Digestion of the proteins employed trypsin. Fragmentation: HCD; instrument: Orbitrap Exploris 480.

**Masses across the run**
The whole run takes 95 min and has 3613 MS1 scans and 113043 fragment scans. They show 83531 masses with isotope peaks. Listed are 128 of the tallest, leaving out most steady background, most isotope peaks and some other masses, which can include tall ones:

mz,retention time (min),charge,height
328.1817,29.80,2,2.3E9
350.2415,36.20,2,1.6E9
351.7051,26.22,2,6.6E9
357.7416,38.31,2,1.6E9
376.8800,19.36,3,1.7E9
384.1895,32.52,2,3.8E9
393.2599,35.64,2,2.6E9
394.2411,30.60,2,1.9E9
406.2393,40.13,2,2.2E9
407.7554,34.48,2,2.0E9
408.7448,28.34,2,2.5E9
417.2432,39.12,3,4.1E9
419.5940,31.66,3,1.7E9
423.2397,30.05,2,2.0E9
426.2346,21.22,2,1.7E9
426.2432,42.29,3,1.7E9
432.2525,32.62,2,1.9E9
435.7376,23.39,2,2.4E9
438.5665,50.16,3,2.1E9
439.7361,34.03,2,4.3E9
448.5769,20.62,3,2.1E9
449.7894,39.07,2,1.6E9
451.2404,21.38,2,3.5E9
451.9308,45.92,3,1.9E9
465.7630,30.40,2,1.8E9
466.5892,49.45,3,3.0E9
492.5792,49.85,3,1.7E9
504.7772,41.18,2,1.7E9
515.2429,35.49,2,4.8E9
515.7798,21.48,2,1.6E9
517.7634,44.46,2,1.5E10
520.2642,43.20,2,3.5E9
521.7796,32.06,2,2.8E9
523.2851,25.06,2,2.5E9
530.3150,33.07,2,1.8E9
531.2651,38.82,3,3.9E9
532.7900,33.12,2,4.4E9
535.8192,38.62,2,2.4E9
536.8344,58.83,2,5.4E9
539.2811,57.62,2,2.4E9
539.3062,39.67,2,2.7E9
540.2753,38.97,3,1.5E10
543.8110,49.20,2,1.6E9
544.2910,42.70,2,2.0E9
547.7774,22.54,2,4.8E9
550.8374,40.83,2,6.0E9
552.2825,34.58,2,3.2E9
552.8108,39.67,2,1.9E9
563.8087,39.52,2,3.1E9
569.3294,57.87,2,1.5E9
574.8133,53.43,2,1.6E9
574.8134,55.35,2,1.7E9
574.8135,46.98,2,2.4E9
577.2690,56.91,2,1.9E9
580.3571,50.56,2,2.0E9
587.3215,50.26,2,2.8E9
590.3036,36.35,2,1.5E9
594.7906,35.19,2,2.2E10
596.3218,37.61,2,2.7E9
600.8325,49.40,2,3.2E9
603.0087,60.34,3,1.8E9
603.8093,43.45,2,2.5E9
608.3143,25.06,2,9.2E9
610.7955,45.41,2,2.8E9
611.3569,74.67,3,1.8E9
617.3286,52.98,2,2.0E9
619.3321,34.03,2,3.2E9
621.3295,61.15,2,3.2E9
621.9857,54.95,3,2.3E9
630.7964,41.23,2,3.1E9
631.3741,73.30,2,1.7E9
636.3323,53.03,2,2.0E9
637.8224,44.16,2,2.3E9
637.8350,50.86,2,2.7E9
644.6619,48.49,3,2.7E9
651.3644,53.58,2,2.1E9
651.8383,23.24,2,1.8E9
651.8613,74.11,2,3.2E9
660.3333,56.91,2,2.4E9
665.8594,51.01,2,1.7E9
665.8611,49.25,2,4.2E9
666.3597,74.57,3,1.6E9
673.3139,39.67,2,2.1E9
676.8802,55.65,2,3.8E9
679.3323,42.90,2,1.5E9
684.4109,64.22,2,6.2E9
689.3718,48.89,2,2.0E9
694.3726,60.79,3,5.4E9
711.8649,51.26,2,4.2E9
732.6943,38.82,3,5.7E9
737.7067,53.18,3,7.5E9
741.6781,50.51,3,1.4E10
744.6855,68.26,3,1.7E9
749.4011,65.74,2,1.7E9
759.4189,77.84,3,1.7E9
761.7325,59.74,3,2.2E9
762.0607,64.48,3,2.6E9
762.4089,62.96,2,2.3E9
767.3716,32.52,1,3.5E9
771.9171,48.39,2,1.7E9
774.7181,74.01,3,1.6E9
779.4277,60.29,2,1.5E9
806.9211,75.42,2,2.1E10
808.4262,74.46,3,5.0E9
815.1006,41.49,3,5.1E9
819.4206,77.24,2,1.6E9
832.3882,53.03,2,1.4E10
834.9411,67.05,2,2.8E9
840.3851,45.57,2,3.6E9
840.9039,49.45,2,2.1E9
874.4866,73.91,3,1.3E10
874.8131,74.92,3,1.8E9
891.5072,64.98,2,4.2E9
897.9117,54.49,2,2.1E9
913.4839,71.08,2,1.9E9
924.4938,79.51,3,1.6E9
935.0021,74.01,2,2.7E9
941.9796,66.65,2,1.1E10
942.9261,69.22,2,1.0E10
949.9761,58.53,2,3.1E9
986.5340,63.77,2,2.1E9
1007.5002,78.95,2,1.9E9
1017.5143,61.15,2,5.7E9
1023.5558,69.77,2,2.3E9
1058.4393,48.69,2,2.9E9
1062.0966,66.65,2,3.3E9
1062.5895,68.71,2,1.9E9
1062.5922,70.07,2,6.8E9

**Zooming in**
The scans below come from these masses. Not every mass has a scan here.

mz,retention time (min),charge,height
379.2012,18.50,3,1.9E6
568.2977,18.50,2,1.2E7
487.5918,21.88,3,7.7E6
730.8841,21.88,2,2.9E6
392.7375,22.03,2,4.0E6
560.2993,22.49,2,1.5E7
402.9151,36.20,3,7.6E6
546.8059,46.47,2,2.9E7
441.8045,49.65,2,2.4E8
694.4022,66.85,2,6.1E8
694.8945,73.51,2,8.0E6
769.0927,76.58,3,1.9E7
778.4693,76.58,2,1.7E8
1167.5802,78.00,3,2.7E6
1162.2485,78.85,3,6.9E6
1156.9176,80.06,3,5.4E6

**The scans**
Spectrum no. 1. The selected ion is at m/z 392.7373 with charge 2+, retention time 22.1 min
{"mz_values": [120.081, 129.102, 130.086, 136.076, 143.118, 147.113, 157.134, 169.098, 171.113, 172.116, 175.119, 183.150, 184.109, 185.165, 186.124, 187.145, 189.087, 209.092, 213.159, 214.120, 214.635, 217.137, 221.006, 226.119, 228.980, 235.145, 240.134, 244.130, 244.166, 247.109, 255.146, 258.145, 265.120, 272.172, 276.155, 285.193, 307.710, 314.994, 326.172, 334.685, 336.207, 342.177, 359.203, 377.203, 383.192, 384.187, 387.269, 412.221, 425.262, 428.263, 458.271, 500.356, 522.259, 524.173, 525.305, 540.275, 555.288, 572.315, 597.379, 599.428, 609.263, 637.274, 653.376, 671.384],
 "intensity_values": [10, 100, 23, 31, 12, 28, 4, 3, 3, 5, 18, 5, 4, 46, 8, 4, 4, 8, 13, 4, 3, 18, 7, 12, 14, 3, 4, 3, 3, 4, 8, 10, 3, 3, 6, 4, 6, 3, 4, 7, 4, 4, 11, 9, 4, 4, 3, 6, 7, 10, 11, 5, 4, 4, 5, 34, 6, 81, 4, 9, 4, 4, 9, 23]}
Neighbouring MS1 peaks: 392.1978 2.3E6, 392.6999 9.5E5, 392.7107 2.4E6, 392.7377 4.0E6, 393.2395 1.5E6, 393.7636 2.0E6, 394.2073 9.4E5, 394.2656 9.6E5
Fragment annotation: [(175.119, "y1"), (272.172, "y2"), (359.203, "y3"), (458.271, "y4"), (572.315, "y5"), (671.384, "y6"), (213.159, "b2"), (255.146, "y2-17"), (342.177, "y3-17"), (555.288, "y5-17"), (653.376, "y6-18"), (185.165, "a2")]
Peptide: IVNVSPR
Posterior probability: 99%
Also possible: n/a

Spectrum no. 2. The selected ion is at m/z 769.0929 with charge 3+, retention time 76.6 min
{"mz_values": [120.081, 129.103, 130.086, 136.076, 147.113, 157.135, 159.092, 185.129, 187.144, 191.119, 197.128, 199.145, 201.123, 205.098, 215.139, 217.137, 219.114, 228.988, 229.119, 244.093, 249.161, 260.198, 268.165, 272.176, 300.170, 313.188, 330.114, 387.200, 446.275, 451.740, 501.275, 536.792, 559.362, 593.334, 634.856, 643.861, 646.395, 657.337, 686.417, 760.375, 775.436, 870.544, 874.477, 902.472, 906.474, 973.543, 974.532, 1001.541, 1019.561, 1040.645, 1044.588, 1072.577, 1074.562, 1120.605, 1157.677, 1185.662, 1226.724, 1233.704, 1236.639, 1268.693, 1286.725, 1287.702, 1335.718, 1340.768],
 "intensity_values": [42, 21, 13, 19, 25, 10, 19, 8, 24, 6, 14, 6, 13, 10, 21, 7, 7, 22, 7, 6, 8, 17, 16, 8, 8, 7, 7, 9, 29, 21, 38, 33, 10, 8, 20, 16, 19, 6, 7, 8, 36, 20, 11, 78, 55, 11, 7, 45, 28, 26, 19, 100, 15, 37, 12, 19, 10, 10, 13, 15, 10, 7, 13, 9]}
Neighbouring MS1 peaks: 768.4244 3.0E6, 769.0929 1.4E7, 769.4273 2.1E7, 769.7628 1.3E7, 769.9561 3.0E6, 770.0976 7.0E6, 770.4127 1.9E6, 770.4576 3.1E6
Fragment annotation: [(147.113, "y1"), (260.198, "y2"), (446.275, "y3"), (559.362, "y4"), (646.395, "y5"), (775.436, "y6"), (906.474, "y7"), (1019.561, "y8"), (1120.605, "y9"), (1233.704, "y10"), (219.114, "b2"), (902.472, "b8"), (451.740, "b8^2+"), (1001.541, "b9"), (501.275, "b9^2+"), (1072.577, "b10"), (536.792, "b10^2+"), (1185.662, "b11"), (593.334, "b11^2+"), (1286.725, "b12"), (643.861, "b12^2+"), (129.103, "y1-18"), (130.086, "y1-17"), (1287.702, "y11-17"), (1268.693, "b12-18"), (634.856, "b12-18^2+"), (191.119, "a2"), (874.477, "a8"), (973.543, "a9"), (1044.588, "a10"), (1157.677, "a11"), (157.135, "internal AL-28"), (185.129, "internal AL"), (187.144, "internal IT-28"), (197.128, "internal IT-18"), (201.123, "internal SL"), (215.139, "internal IT"), (229.119, "internal EV"), (272.176, "internal LW-28"), (300.170, "internal LW"), (387.200, "internal SLW"), (120.081, "imm F"), (159.092, "imm W")]
Peptide: FALRPTSEVAITLMESLWIK
Posterior probability: 99%
Also possible: n/a

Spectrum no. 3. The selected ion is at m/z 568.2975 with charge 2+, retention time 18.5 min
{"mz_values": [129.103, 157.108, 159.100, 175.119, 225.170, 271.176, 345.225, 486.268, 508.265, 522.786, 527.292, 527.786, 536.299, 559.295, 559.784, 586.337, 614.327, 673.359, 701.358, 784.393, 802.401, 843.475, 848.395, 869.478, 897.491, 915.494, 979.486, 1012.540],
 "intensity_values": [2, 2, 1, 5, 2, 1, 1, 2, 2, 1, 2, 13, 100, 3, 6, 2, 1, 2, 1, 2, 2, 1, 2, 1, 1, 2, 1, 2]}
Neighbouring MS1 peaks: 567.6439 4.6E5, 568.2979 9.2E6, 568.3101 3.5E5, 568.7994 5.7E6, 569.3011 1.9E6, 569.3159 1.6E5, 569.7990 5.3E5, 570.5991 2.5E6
Fragment annotation: [(175.119, "y1"), (979.486, "y9"), (486.268, "b4"), (614.327, "b6"), (701.358, "b7"), (848.395, "b8"), (157.108, "y1-18"), (271.176, "y2-17"), (915.494, "y9-64"), (784.393, "b8-64"), (536.299, "p-64^2+"), (559.295, "p-18^2+"), (559.784, "p-17^2+")]
Peptide: RISEGASM[Oxidation]IR
Posterior probability: 90%
Also possible: n/a

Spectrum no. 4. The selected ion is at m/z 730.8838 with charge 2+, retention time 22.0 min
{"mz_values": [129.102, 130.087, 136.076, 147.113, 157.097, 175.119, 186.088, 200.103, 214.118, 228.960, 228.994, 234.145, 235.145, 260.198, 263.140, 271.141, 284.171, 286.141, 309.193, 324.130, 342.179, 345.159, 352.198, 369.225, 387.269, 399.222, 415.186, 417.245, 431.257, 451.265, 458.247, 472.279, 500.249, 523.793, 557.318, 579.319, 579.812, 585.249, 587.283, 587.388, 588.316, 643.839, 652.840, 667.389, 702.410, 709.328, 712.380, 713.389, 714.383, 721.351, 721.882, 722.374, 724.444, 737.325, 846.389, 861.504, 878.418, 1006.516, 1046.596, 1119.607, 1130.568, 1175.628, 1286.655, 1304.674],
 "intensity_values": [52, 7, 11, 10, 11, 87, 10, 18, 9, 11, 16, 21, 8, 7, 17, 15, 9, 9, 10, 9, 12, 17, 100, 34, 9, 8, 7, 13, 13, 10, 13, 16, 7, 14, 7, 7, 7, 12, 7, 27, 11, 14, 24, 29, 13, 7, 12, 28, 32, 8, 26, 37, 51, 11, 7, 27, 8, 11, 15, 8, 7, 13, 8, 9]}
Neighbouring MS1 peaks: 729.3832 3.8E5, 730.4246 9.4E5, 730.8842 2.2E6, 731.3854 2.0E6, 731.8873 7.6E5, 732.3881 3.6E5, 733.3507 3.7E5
Fragment annotation: [(175.119, "y1"), (387.269, "y3"), (587.388, "y5"), (724.444, "y6"), (861.504, "y7"), (431.257, "y7^2+"), (1046.596, "y9"), (523.793, "y9^2+"), (1175.628, "y10"), (588.316, "y10^2+"), (1304.674, "y11"), (652.840, "y11^2+"), (157.097, "b2"), (286.141, "b3"), (415.186, "b4"), (737.325, "b7"), (587.283, "b11^2+"), (1286.655, "b12"), (643.839, "b12^2+"), (579.319, "y10-18^2+"), (579.812, "y10-17^2+"), (129.102, "a2"), (709.328, "a7"), (721.882, "p-18^2+"), (722.374, "p-17^2+"), (186.088, "internal GQ")]
Peptide: GVEEGQHHSLVLR
Posterior probability: 99%
Also possible: n/a

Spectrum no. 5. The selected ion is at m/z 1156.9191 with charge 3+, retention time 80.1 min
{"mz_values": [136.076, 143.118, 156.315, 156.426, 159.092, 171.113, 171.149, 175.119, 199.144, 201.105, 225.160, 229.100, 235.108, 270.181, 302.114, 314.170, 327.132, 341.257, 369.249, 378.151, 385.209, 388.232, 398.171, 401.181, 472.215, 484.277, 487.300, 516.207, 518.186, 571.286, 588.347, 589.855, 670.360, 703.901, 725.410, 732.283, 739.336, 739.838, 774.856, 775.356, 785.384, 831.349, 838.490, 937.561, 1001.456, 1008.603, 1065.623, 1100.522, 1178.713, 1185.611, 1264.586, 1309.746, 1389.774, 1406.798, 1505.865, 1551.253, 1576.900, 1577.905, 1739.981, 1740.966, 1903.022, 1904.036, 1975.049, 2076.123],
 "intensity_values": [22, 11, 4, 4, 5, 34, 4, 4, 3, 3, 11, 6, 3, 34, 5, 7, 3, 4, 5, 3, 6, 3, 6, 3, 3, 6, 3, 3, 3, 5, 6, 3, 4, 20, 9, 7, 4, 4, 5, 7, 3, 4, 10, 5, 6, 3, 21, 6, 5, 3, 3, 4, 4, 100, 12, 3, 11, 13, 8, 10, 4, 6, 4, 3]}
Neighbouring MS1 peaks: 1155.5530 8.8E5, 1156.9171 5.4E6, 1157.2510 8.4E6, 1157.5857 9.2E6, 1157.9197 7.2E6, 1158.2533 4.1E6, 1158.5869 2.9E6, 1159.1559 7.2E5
Fragment annotation: [(175.119, "y1"), (388.232, "y3"), (487.300, "y4"), (588.347, "y5"), (725.410, "y6"), (838.490, "y7"), (937.561, "y8"), (1008.603, "y9"), (1065.623, "y10"), (1178.713, "y11"), (589.855, "y11^2+"), (1309.746, "y12"), (1406.798, "y13"), (703.901, "y13^2+"), (1505.865, "y14"), (1576.900, "y15"), (1739.981, "y16"), (1903.022, "y17"), (171.113, "b2"), (270.181, "b3"), (369.249, "b4"), (484.277, "b5"), (670.360, "b6"), (785.384, "b7"), (1001.456, "b9"), (1100.522, "b10"), (1389.774, "y13-17"), (143.118, "a2"), (341.257, "a4"), (171.149, "internal VV-28"), (199.144, "internal VV"), (201.105, "internal PM-28"), (229.100, "internal PM"), (235.108, "internal AY"), (302.114, "internal DW"), (314.170, "internal VVD"), (327.132, "internal YY"), (385.209, "internal AVVD"), (398.171, "internal AYY"), (401.181, "internal VDW"), (516.207, "internal VDWD"), (518.186, "internal DWDT"), (136.076, "imm Y"), (159.092, "imm W"), (1577.905, "y15 isotope"), (1904.036, "y17 isotope")]
Peptide: VAVVDWDTDVYMTAYYAVPMIGAVLHTVNVR
Posterior probability: 99%
Also possible: n/a

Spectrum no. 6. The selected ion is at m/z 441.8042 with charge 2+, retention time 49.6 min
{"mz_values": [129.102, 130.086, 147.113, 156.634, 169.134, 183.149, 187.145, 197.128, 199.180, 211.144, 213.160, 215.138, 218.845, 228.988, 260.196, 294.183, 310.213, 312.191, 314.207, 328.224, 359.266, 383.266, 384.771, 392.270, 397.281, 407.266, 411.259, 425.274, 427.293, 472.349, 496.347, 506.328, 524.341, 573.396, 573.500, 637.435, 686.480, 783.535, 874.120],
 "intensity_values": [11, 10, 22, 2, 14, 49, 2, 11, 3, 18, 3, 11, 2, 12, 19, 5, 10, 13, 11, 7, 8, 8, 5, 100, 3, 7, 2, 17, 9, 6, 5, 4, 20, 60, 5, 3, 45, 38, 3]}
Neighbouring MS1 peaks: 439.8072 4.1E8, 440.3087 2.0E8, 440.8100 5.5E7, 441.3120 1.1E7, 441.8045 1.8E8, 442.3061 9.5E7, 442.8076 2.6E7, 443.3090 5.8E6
Fragment annotation: [(147.113, "y1"), (359.266, "y3"), (472.349, "y4"), (573.396, "y5"), (686.480, "y6"), (783.535, "y7"), (392.270, "y7^2+"), (197.128, "b2"), (310.213, "b3"), (411.259, "b4"), (524.341, "b5"), (637.435, "b6"), (129.102, "y1-18"), (130.086, "y1-17"), (383.266, "y7-18^2+"), (506.328, "b5-18"), (169.134, "a2"), (496.347, "a5"), (183.149, "internal PI-28"), (187.145, "internal IT-28"), (211.144, "internal PI"), (213.160, "internal IV"), (215.138, "internal IT"), (294.183, "internal PIT-18"), (312.191, "internal PIT"), (328.224, "internal ITL"), (425.274, "internal PITL"), (427.293, "internal TLIV")]
Peptide: VPITLIVK
Posterior probability: 99%
Also possible: n/a

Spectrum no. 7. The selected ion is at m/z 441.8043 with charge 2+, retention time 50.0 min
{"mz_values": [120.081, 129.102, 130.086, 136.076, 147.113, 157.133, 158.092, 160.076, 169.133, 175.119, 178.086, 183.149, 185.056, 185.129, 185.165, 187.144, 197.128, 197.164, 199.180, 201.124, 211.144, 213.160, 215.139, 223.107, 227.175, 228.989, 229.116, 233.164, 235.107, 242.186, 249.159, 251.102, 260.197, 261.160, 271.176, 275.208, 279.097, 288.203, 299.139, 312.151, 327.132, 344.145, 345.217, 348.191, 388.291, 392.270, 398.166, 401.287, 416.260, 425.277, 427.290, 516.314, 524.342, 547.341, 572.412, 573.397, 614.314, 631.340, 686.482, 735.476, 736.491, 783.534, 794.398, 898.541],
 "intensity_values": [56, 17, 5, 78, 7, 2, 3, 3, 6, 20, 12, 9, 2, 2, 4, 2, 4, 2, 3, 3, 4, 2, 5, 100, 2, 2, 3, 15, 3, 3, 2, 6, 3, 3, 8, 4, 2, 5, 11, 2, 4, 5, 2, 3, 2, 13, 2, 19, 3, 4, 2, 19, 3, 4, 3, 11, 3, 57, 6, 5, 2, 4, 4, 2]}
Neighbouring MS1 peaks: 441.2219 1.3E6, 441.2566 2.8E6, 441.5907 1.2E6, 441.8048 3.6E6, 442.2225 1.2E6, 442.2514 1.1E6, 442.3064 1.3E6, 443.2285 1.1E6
The same precursor as scan 6 and at about the same time. Shared peaks include that scan's b2, b5, y1, y5, y6, y7 and y7^2+.
Fragment annotation: [(147.113, "y1"), (573.397, "y5"), (686.482, "y6"), (783.534, "y7"), (392.270, "y7^2+"), (197.128, "b2"), (524.342, "b5"), (736.491, "b7"), (129.102, "y1-18"), (130.086, "y1-17"), (169.133, "a2")]
Peptide: VPITLIVK
Posterior probability: 90%
Also possible: n/a

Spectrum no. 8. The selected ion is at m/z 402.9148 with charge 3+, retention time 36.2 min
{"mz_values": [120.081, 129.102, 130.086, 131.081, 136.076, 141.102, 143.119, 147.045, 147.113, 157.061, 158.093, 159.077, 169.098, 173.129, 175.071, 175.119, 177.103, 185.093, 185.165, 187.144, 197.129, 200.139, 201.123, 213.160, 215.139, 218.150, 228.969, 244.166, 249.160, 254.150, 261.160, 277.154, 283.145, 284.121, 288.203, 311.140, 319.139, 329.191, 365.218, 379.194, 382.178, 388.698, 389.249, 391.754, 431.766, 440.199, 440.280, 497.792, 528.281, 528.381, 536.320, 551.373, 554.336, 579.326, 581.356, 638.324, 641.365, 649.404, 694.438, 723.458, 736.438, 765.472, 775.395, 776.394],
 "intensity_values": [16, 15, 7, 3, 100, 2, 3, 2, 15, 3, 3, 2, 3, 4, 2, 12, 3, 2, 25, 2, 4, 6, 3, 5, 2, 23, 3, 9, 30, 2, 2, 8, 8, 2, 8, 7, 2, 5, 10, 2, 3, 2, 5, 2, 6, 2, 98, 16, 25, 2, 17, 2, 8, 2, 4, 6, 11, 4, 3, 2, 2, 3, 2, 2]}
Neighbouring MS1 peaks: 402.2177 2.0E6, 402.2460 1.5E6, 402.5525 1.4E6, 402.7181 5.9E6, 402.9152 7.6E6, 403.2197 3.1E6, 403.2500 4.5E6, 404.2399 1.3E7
Fragment annotation: [(175.119, "y1"), (329.191, "y3"), (391.754, "y7^2+"), (440.280, "y8^2+"), (497.792, "y9^2+"), (554.336, "y10^2+"), (213.160, "b2"), (158.093, "y1-17"), (581.356, "y5-17"), (694.438, "y6-17"), (765.472, "y7-17"), (431.766, "y8-17^2+"), (185.165, "a2")]
Peptide: VIDPALLRPGR
Posterior probability: 99%
Also possible: n/a

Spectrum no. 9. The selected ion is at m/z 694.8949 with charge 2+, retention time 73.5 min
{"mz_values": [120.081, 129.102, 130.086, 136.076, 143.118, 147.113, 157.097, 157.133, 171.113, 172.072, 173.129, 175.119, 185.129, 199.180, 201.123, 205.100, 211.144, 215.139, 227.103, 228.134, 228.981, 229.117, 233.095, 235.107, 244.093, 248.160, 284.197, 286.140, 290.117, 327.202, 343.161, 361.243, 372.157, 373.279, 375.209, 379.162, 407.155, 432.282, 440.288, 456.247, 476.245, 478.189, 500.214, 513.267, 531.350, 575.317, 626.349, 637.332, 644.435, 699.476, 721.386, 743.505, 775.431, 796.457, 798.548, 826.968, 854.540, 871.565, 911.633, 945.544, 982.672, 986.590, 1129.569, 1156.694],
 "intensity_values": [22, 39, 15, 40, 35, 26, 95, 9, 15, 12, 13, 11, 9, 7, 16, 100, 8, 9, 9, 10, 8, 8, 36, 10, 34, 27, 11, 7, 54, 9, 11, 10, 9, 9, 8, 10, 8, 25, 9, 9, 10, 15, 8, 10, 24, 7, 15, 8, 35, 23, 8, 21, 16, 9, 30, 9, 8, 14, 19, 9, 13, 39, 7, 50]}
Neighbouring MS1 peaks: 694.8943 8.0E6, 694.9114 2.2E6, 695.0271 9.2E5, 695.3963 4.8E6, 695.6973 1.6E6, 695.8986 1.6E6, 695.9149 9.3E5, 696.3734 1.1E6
Fragment annotation: [(147.113, "y1"), (248.160, "y2"), (361.243, "y3"), (432.282, "y4"), (531.350, "y5"), (644.435, "y6"), (743.505, "y7"), (871.565, "y8"), (986.590, "y9"), (1156.694, "y11"), (233.095, "b2"), (290.117, "b3"), (129.102, "y1-18"), (130.086, "y1-17"), (854.540, "y8-17"), (500.214, "b5-18"), (205.100, "a2"), (143.118, "internal GL-28"), (157.133, "internal AI-28"), (171.113, "internal GL"), (185.129, "internal AI"), (201.123, "internal LN[Deamidated]-28"), (215.139, "internal IT"), (228.134, "internal QV"), (229.117, "internal LN[Deamidated]"), (244.093, "internal N[Deamidated]Q"), (284.197, "internal IVA"), (286.140, "internal GLN[Deamidated]"), (343.161, "internal N[Deamidated]QV"), (440.288, "internal QVIV"), (456.247, "internal LN[Deamidated]QV")]
Peptide: TMGLN[Deamidated]QVIVAITK
Posterior probability: 98%
Also possible: n/a

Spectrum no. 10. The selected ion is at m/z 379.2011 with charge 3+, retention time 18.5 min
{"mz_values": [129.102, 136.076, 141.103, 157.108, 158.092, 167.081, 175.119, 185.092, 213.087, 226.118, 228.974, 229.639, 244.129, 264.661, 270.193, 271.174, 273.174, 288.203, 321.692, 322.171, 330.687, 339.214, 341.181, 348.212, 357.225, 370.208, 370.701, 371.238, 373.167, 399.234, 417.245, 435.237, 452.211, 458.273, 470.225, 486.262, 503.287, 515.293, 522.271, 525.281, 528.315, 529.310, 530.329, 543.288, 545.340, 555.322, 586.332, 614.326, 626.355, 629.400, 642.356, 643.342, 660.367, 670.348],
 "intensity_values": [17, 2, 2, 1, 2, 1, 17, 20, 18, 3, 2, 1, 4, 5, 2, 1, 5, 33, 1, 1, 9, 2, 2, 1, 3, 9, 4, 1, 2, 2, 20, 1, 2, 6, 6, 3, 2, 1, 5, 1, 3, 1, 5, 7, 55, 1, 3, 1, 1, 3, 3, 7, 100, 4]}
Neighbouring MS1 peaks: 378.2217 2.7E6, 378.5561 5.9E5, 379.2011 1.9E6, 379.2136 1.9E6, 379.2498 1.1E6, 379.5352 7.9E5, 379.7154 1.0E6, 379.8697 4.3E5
Same neutral mass as scan 3, at another charge and at about the same time. The peaks in common include scan 3's b4, b6 and y1.
Fragment annotation: [(175.119, "y1"), (288.203, "y2"), (435.237, "y3"), (522.271, "y4"), (270.193, "b2"), (357.225, "b3"), (486.262, "b4"), (543.288, "b5"), (614.326, "b6"), (157.108, "y1-18"), (158.092, "y1-17"), (271.174, "y2-17"), (371.238, "y3-64"), (529.310, "y5-64"), (339.214, "b3-18"), (525.281, "b5-18"), (458.273, "a4"), (515.293, "a5"), (586.332, "a6")]
Peptide: RISEGASM[Oxidation]IR
Posterior probability: 99%
Also possible: n/a

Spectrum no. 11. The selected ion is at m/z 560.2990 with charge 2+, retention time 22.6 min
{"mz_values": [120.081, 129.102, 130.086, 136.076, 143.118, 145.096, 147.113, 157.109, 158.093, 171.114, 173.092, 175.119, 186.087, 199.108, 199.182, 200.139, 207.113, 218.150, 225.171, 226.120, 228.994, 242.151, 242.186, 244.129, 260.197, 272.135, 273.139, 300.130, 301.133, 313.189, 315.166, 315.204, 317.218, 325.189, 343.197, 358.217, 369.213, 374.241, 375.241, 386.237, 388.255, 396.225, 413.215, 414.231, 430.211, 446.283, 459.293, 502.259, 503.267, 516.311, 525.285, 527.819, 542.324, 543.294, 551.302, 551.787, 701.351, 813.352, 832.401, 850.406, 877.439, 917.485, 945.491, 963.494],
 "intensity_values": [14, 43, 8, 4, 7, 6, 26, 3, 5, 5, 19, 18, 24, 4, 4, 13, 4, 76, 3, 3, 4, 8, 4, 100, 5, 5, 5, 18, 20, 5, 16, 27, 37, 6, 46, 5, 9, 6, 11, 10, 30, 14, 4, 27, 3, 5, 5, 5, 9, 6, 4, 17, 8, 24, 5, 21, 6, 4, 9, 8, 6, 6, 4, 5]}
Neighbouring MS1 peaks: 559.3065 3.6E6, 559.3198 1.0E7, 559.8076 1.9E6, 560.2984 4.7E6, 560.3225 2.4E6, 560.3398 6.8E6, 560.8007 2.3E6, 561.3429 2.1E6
Against scan 3, this peptide measures about 16.00 Da lighter. Recurring here: that scan's b7 and y1. Moved by the same mass: scan 3's b8 to 832.401, y9 to 963.494.
Fragment annotation: [(175.119, "y1"), (850.406, "y8"), (963.494, "y9"), (543.294, "b5"), (701.351, "b7"), (832.401, "b8"), (945.491, "b9"), (157.109, "y1-18"), (158.093, "y1-17"), (525.285, "b5-18"), (917.485, "a9"), (551.302, "p-18^2+"), (551.787, "p-17^2+")]
Peptide: RISEGASMIR
Posterior probability: 90%
Also possible: n/a

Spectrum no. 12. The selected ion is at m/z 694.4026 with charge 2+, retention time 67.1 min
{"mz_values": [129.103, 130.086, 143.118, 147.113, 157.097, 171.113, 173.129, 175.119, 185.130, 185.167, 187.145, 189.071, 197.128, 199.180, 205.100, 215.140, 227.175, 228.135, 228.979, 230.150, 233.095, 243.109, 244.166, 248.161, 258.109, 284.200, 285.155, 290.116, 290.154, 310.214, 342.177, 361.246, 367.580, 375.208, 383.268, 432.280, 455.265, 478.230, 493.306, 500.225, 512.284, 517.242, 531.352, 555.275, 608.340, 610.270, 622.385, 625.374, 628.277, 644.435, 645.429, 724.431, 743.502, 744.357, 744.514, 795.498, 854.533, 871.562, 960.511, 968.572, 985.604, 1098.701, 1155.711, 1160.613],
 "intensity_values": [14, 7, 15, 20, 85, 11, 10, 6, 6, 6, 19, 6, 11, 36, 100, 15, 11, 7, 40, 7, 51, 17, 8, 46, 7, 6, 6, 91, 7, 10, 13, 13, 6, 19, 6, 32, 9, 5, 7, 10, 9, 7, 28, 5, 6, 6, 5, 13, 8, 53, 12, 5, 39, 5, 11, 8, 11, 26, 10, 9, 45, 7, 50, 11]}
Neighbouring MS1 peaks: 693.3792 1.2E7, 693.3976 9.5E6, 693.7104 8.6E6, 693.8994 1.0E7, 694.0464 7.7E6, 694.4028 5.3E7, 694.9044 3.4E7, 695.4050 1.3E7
Against scan 9, the neutral mass is about 0.98 Da lighter. Recurring here: that scan's y1, y2, y3, y4, y5, y6, y7 and y8. Moved by the same mass: that scan's y9 to 985.604, y11 to 1155.711.
Fragment annotation: [(147.113, "y1"), (248.161, "y2"), (361.246, "y3"), (432.280, "y4"), (531.352, "y5"), (644.435, "y6"), (743.502, "y7"), (871.562, "y8"), (985.604, "y9"), (493.306, "y9^2+"), (1098.701, "y10"), (1155.711, "y11"), (233.095, "b2"), (290.116, "b3"), (517.242, "b5"), (129.103, "y1-18"), (130.086, "y1-17"), (230.150, "y2-18"), (854.533, "y8-17"), (968.572, "y9-17"), (628.277, "b6-17"), (205.100, "a2"), (143.118, "internal GL-28"), (171.113, "internal GL"), (185.130, "internal AI"), (187.145, "internal IT-28"), (189.071, "internal MG"), (197.128, "internal IT-18"), (215.140, "internal IT"), (228.135, "internal LN"), (243.109, "internal NQ"), (284.200, "internal IVA"), (285.155, "internal GLN"), (342.177, "internal NQV"), (383.268, "internal VIVA"), (455.265, "internal LNQV")]
Peptide: TMGLNQVIVAITK
Posterior probability: 99%
Also possible: n/a

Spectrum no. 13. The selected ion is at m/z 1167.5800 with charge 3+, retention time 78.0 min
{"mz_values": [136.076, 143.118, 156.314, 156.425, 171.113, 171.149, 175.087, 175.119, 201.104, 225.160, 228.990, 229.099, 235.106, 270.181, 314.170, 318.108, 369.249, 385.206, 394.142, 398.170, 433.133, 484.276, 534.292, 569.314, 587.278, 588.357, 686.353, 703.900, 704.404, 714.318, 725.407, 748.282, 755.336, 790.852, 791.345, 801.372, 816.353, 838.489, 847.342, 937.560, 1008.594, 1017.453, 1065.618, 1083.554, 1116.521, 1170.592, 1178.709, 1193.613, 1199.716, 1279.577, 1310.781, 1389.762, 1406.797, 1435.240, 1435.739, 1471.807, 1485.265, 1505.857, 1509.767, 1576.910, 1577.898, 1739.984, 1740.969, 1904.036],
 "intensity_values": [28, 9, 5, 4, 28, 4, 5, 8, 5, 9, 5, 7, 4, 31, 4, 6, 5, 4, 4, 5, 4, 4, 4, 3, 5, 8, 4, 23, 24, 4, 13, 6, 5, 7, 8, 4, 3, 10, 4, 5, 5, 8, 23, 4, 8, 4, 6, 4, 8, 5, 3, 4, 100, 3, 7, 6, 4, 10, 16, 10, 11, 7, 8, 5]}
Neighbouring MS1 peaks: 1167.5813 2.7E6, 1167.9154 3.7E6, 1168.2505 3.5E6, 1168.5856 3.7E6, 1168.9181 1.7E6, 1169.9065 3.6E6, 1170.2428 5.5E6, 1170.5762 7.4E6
Compared with scan 5, this peptide measures about 31.98 Da heavier. Recurring here: scan 5's y9, y10, y11, y13, y13^2+, y14, y15 and y16.
Fragment annotation: [(175.119, "y1"), (725.407, "y6"), (838.489, "y7"), (937.560, "y8"), (1008.594, "y9"), (1065.618, "y10"), (1178.709, "y11"), (1406.797, "y13"), (703.900, "y13^2+"), (1505.857, "y14"), (1576.910, "y15"), (1739.984, "y16"), (171.113, "b2"), (270.181, "b3"), (369.249, "b4"), (484.276, "b5"), (686.353, "b6"), (801.372, "b7"), (1017.453, "b9"), (1116.521, "b10"), (1279.577, "b11"), (1389.762, "y13-17"), (143.118, "a2"), (201.104, "internal PM-28"), (229.099, "internal PM"), (235.106, "internal AY"), (314.170, "internal VVD"), (318.108, "internal DW[Oxidation]"), (385.206, "internal AVVD"), (398.170, "internal AYY"), (433.133, "internal DW[Oxidation]D"), (569.314, "internal PMIGAV"), (136.076, "imm Y"), (704.404, "y13^2+ isotope")]
Peptide: VAVVDW[Oxidation]DTDVYM[Oxidation]TAYYAVPMIGAVLHTVNVR
Posterior probability: 99%
Also possible: n/a

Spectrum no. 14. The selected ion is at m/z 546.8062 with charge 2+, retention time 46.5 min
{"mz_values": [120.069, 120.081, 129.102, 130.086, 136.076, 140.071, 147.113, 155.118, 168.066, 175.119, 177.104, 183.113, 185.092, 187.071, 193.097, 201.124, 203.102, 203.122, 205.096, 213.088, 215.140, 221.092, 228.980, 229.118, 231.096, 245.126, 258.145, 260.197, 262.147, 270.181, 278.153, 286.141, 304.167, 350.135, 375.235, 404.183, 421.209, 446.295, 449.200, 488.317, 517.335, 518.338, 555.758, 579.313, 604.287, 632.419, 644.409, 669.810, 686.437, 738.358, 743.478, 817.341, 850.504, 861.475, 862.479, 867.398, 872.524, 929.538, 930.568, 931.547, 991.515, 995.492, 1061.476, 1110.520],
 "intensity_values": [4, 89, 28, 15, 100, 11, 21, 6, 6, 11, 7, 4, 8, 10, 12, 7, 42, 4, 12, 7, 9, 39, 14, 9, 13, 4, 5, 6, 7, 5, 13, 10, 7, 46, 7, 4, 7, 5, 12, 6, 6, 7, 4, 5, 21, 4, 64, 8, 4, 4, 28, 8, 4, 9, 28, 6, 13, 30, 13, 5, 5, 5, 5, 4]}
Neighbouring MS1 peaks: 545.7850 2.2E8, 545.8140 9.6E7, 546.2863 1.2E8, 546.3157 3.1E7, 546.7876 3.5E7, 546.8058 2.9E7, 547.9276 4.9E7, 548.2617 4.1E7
Fragment annotation: [(175.119, "y1"), (262.147, "y2"), (375.235, "y3"), (488.317, "y4"), (644.409, "y6"), (743.478, "y7"), (872.524, "y8"), (929.538, "y9"), (221.092, "b2"), (350.135, "b3"), (449.200, "b4"), (245.126, "y2-17"), (193.097, "a2"), (421.209, "a4"), (183.113, "internal IS-18"), (187.071, "internal GE"), (201.124, "internal IS"), (229.118, "internal EV"), (270.181, "internal VGL"), (286.141, "internal GEV"), (136.076, "imm Y")]
Peptide: YGEVVGLISR
Posterior probability: 99%
Also possible: n/a

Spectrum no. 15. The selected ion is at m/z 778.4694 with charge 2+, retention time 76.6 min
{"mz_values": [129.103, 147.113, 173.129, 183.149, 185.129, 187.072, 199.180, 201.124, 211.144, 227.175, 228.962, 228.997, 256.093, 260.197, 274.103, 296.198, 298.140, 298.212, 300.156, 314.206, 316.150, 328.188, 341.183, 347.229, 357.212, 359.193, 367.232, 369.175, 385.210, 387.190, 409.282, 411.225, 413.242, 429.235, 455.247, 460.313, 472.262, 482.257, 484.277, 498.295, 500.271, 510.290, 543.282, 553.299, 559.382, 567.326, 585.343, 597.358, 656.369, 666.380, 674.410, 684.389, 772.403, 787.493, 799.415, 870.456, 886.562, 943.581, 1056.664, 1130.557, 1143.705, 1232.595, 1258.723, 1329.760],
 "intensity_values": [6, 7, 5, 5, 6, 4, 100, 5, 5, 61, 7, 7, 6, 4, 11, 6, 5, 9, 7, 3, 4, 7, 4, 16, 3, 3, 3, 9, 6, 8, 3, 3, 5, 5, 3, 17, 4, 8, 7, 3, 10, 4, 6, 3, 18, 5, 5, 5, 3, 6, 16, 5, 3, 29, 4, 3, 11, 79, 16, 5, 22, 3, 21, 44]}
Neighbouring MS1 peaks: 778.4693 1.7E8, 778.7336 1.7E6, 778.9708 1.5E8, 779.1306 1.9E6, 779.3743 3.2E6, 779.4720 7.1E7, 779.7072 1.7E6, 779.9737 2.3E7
Fragment annotation: nothing assigned
Peptide: unidentified

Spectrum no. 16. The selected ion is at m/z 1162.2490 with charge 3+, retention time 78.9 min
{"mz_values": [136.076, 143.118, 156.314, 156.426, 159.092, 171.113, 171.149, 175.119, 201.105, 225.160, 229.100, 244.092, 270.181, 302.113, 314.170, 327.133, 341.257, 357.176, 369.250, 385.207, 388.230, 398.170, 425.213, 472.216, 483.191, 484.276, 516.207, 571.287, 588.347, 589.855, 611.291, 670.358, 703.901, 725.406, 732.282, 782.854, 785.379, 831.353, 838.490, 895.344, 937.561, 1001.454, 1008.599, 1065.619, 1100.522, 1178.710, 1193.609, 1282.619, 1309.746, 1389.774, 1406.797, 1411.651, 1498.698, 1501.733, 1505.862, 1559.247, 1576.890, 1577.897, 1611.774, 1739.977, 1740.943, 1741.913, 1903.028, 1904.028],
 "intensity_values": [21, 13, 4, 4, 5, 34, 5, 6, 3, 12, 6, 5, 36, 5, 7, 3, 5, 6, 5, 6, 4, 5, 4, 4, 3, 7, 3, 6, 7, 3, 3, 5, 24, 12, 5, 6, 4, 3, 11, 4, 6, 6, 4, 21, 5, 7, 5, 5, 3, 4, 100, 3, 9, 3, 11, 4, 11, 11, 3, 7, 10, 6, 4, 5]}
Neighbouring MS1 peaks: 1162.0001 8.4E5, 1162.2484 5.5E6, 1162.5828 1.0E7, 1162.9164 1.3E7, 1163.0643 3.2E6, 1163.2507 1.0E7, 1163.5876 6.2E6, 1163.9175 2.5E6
Relative to scan 13, the neutral mass is about 15.99 Da lighter. The peaks in common include that scan's y9, y10, y11, y13, y13^2+, y14, y15 and y16. Moved by the same mass: scan 13's b6 to 670.358, b7 to 785.379, b9 to 1001.454, b10 to 1100.522.
Fragment annotation: [(175.119, "y1"), (388.230, "y3"), (588.347, "y5"), (725.406, "y6"), (838.490, "y7"), (937.561, "y8"), (1008.599, "y9"), (1065.619, "y10"), (1178.710, "y11"), (589.855, "y11^2+"), (1309.746, "y12"), (1406.797, "y13"), (703.901, "y13^2+"), (1505.862, "y14"), (1576.890, "y15"), (1739.977, "y16"), (1903.028, "y17"), (171.113, "b2"), (270.181, "b3"), (369.250, "b4"), (484.276, "b5"), (670.358, "b6"), (785.379, "b7"), (1001.454, "b9"), (1100.522, "b10"), (1389.774, "y13-17"), (143.118, "a2"), (341.257, "a4"), (201.105, "internal PM-28"), (229.100, "internal PM"), (302.113, "internal DW"), (314.170, "internal VVD"), (327.133, "internal YY"), (385.207, "internal AVVD"), (398.170, "internal AYY"), (483.191, "internal YM[Oxidation]TA"), (516.207, "internal VDWD"), (136.076, "imm Y"), (159.092, "imm W"), (1577.897, "y15 isotope"), (1904.028, "y17 isotope")]
Peptide: VAVVDWDTDVYM[Oxidation]TAYYAVPMIGAVLHTVNVR
Posterior probability: 99%
Also possible: n/a

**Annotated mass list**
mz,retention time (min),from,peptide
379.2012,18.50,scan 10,RISEGASM[Oxidation]IR
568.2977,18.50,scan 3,RISEGASM[Oxidation]IR
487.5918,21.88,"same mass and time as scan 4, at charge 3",GVEEGQHHSLVLR
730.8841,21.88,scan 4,GVEEGQHHSLVLR
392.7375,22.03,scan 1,IVNVSPR
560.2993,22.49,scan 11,RISEGASMIR
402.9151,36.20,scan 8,VIDPALLRPGR
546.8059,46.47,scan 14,YGEVVGLISR
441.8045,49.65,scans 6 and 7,VPITLIVK
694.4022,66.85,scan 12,TMGLNQVIVAITK
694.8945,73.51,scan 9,TMGLN[Deamidated]QVIVAITK
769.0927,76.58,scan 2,FALRPTSEVAITLMESLWIK
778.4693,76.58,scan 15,no label
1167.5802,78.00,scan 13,VAVVDW[Oxidation]DTDVYM[Oxidation]TAYYAVPMIGAVLHTVNVR
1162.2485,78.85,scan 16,VAVVDWDTDVYM[Oxidation]TAYYAVPMIGAVLHTVNVR
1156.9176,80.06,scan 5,VAVVDWDTDVYMTAYYAVPMIGAVLHTVNVR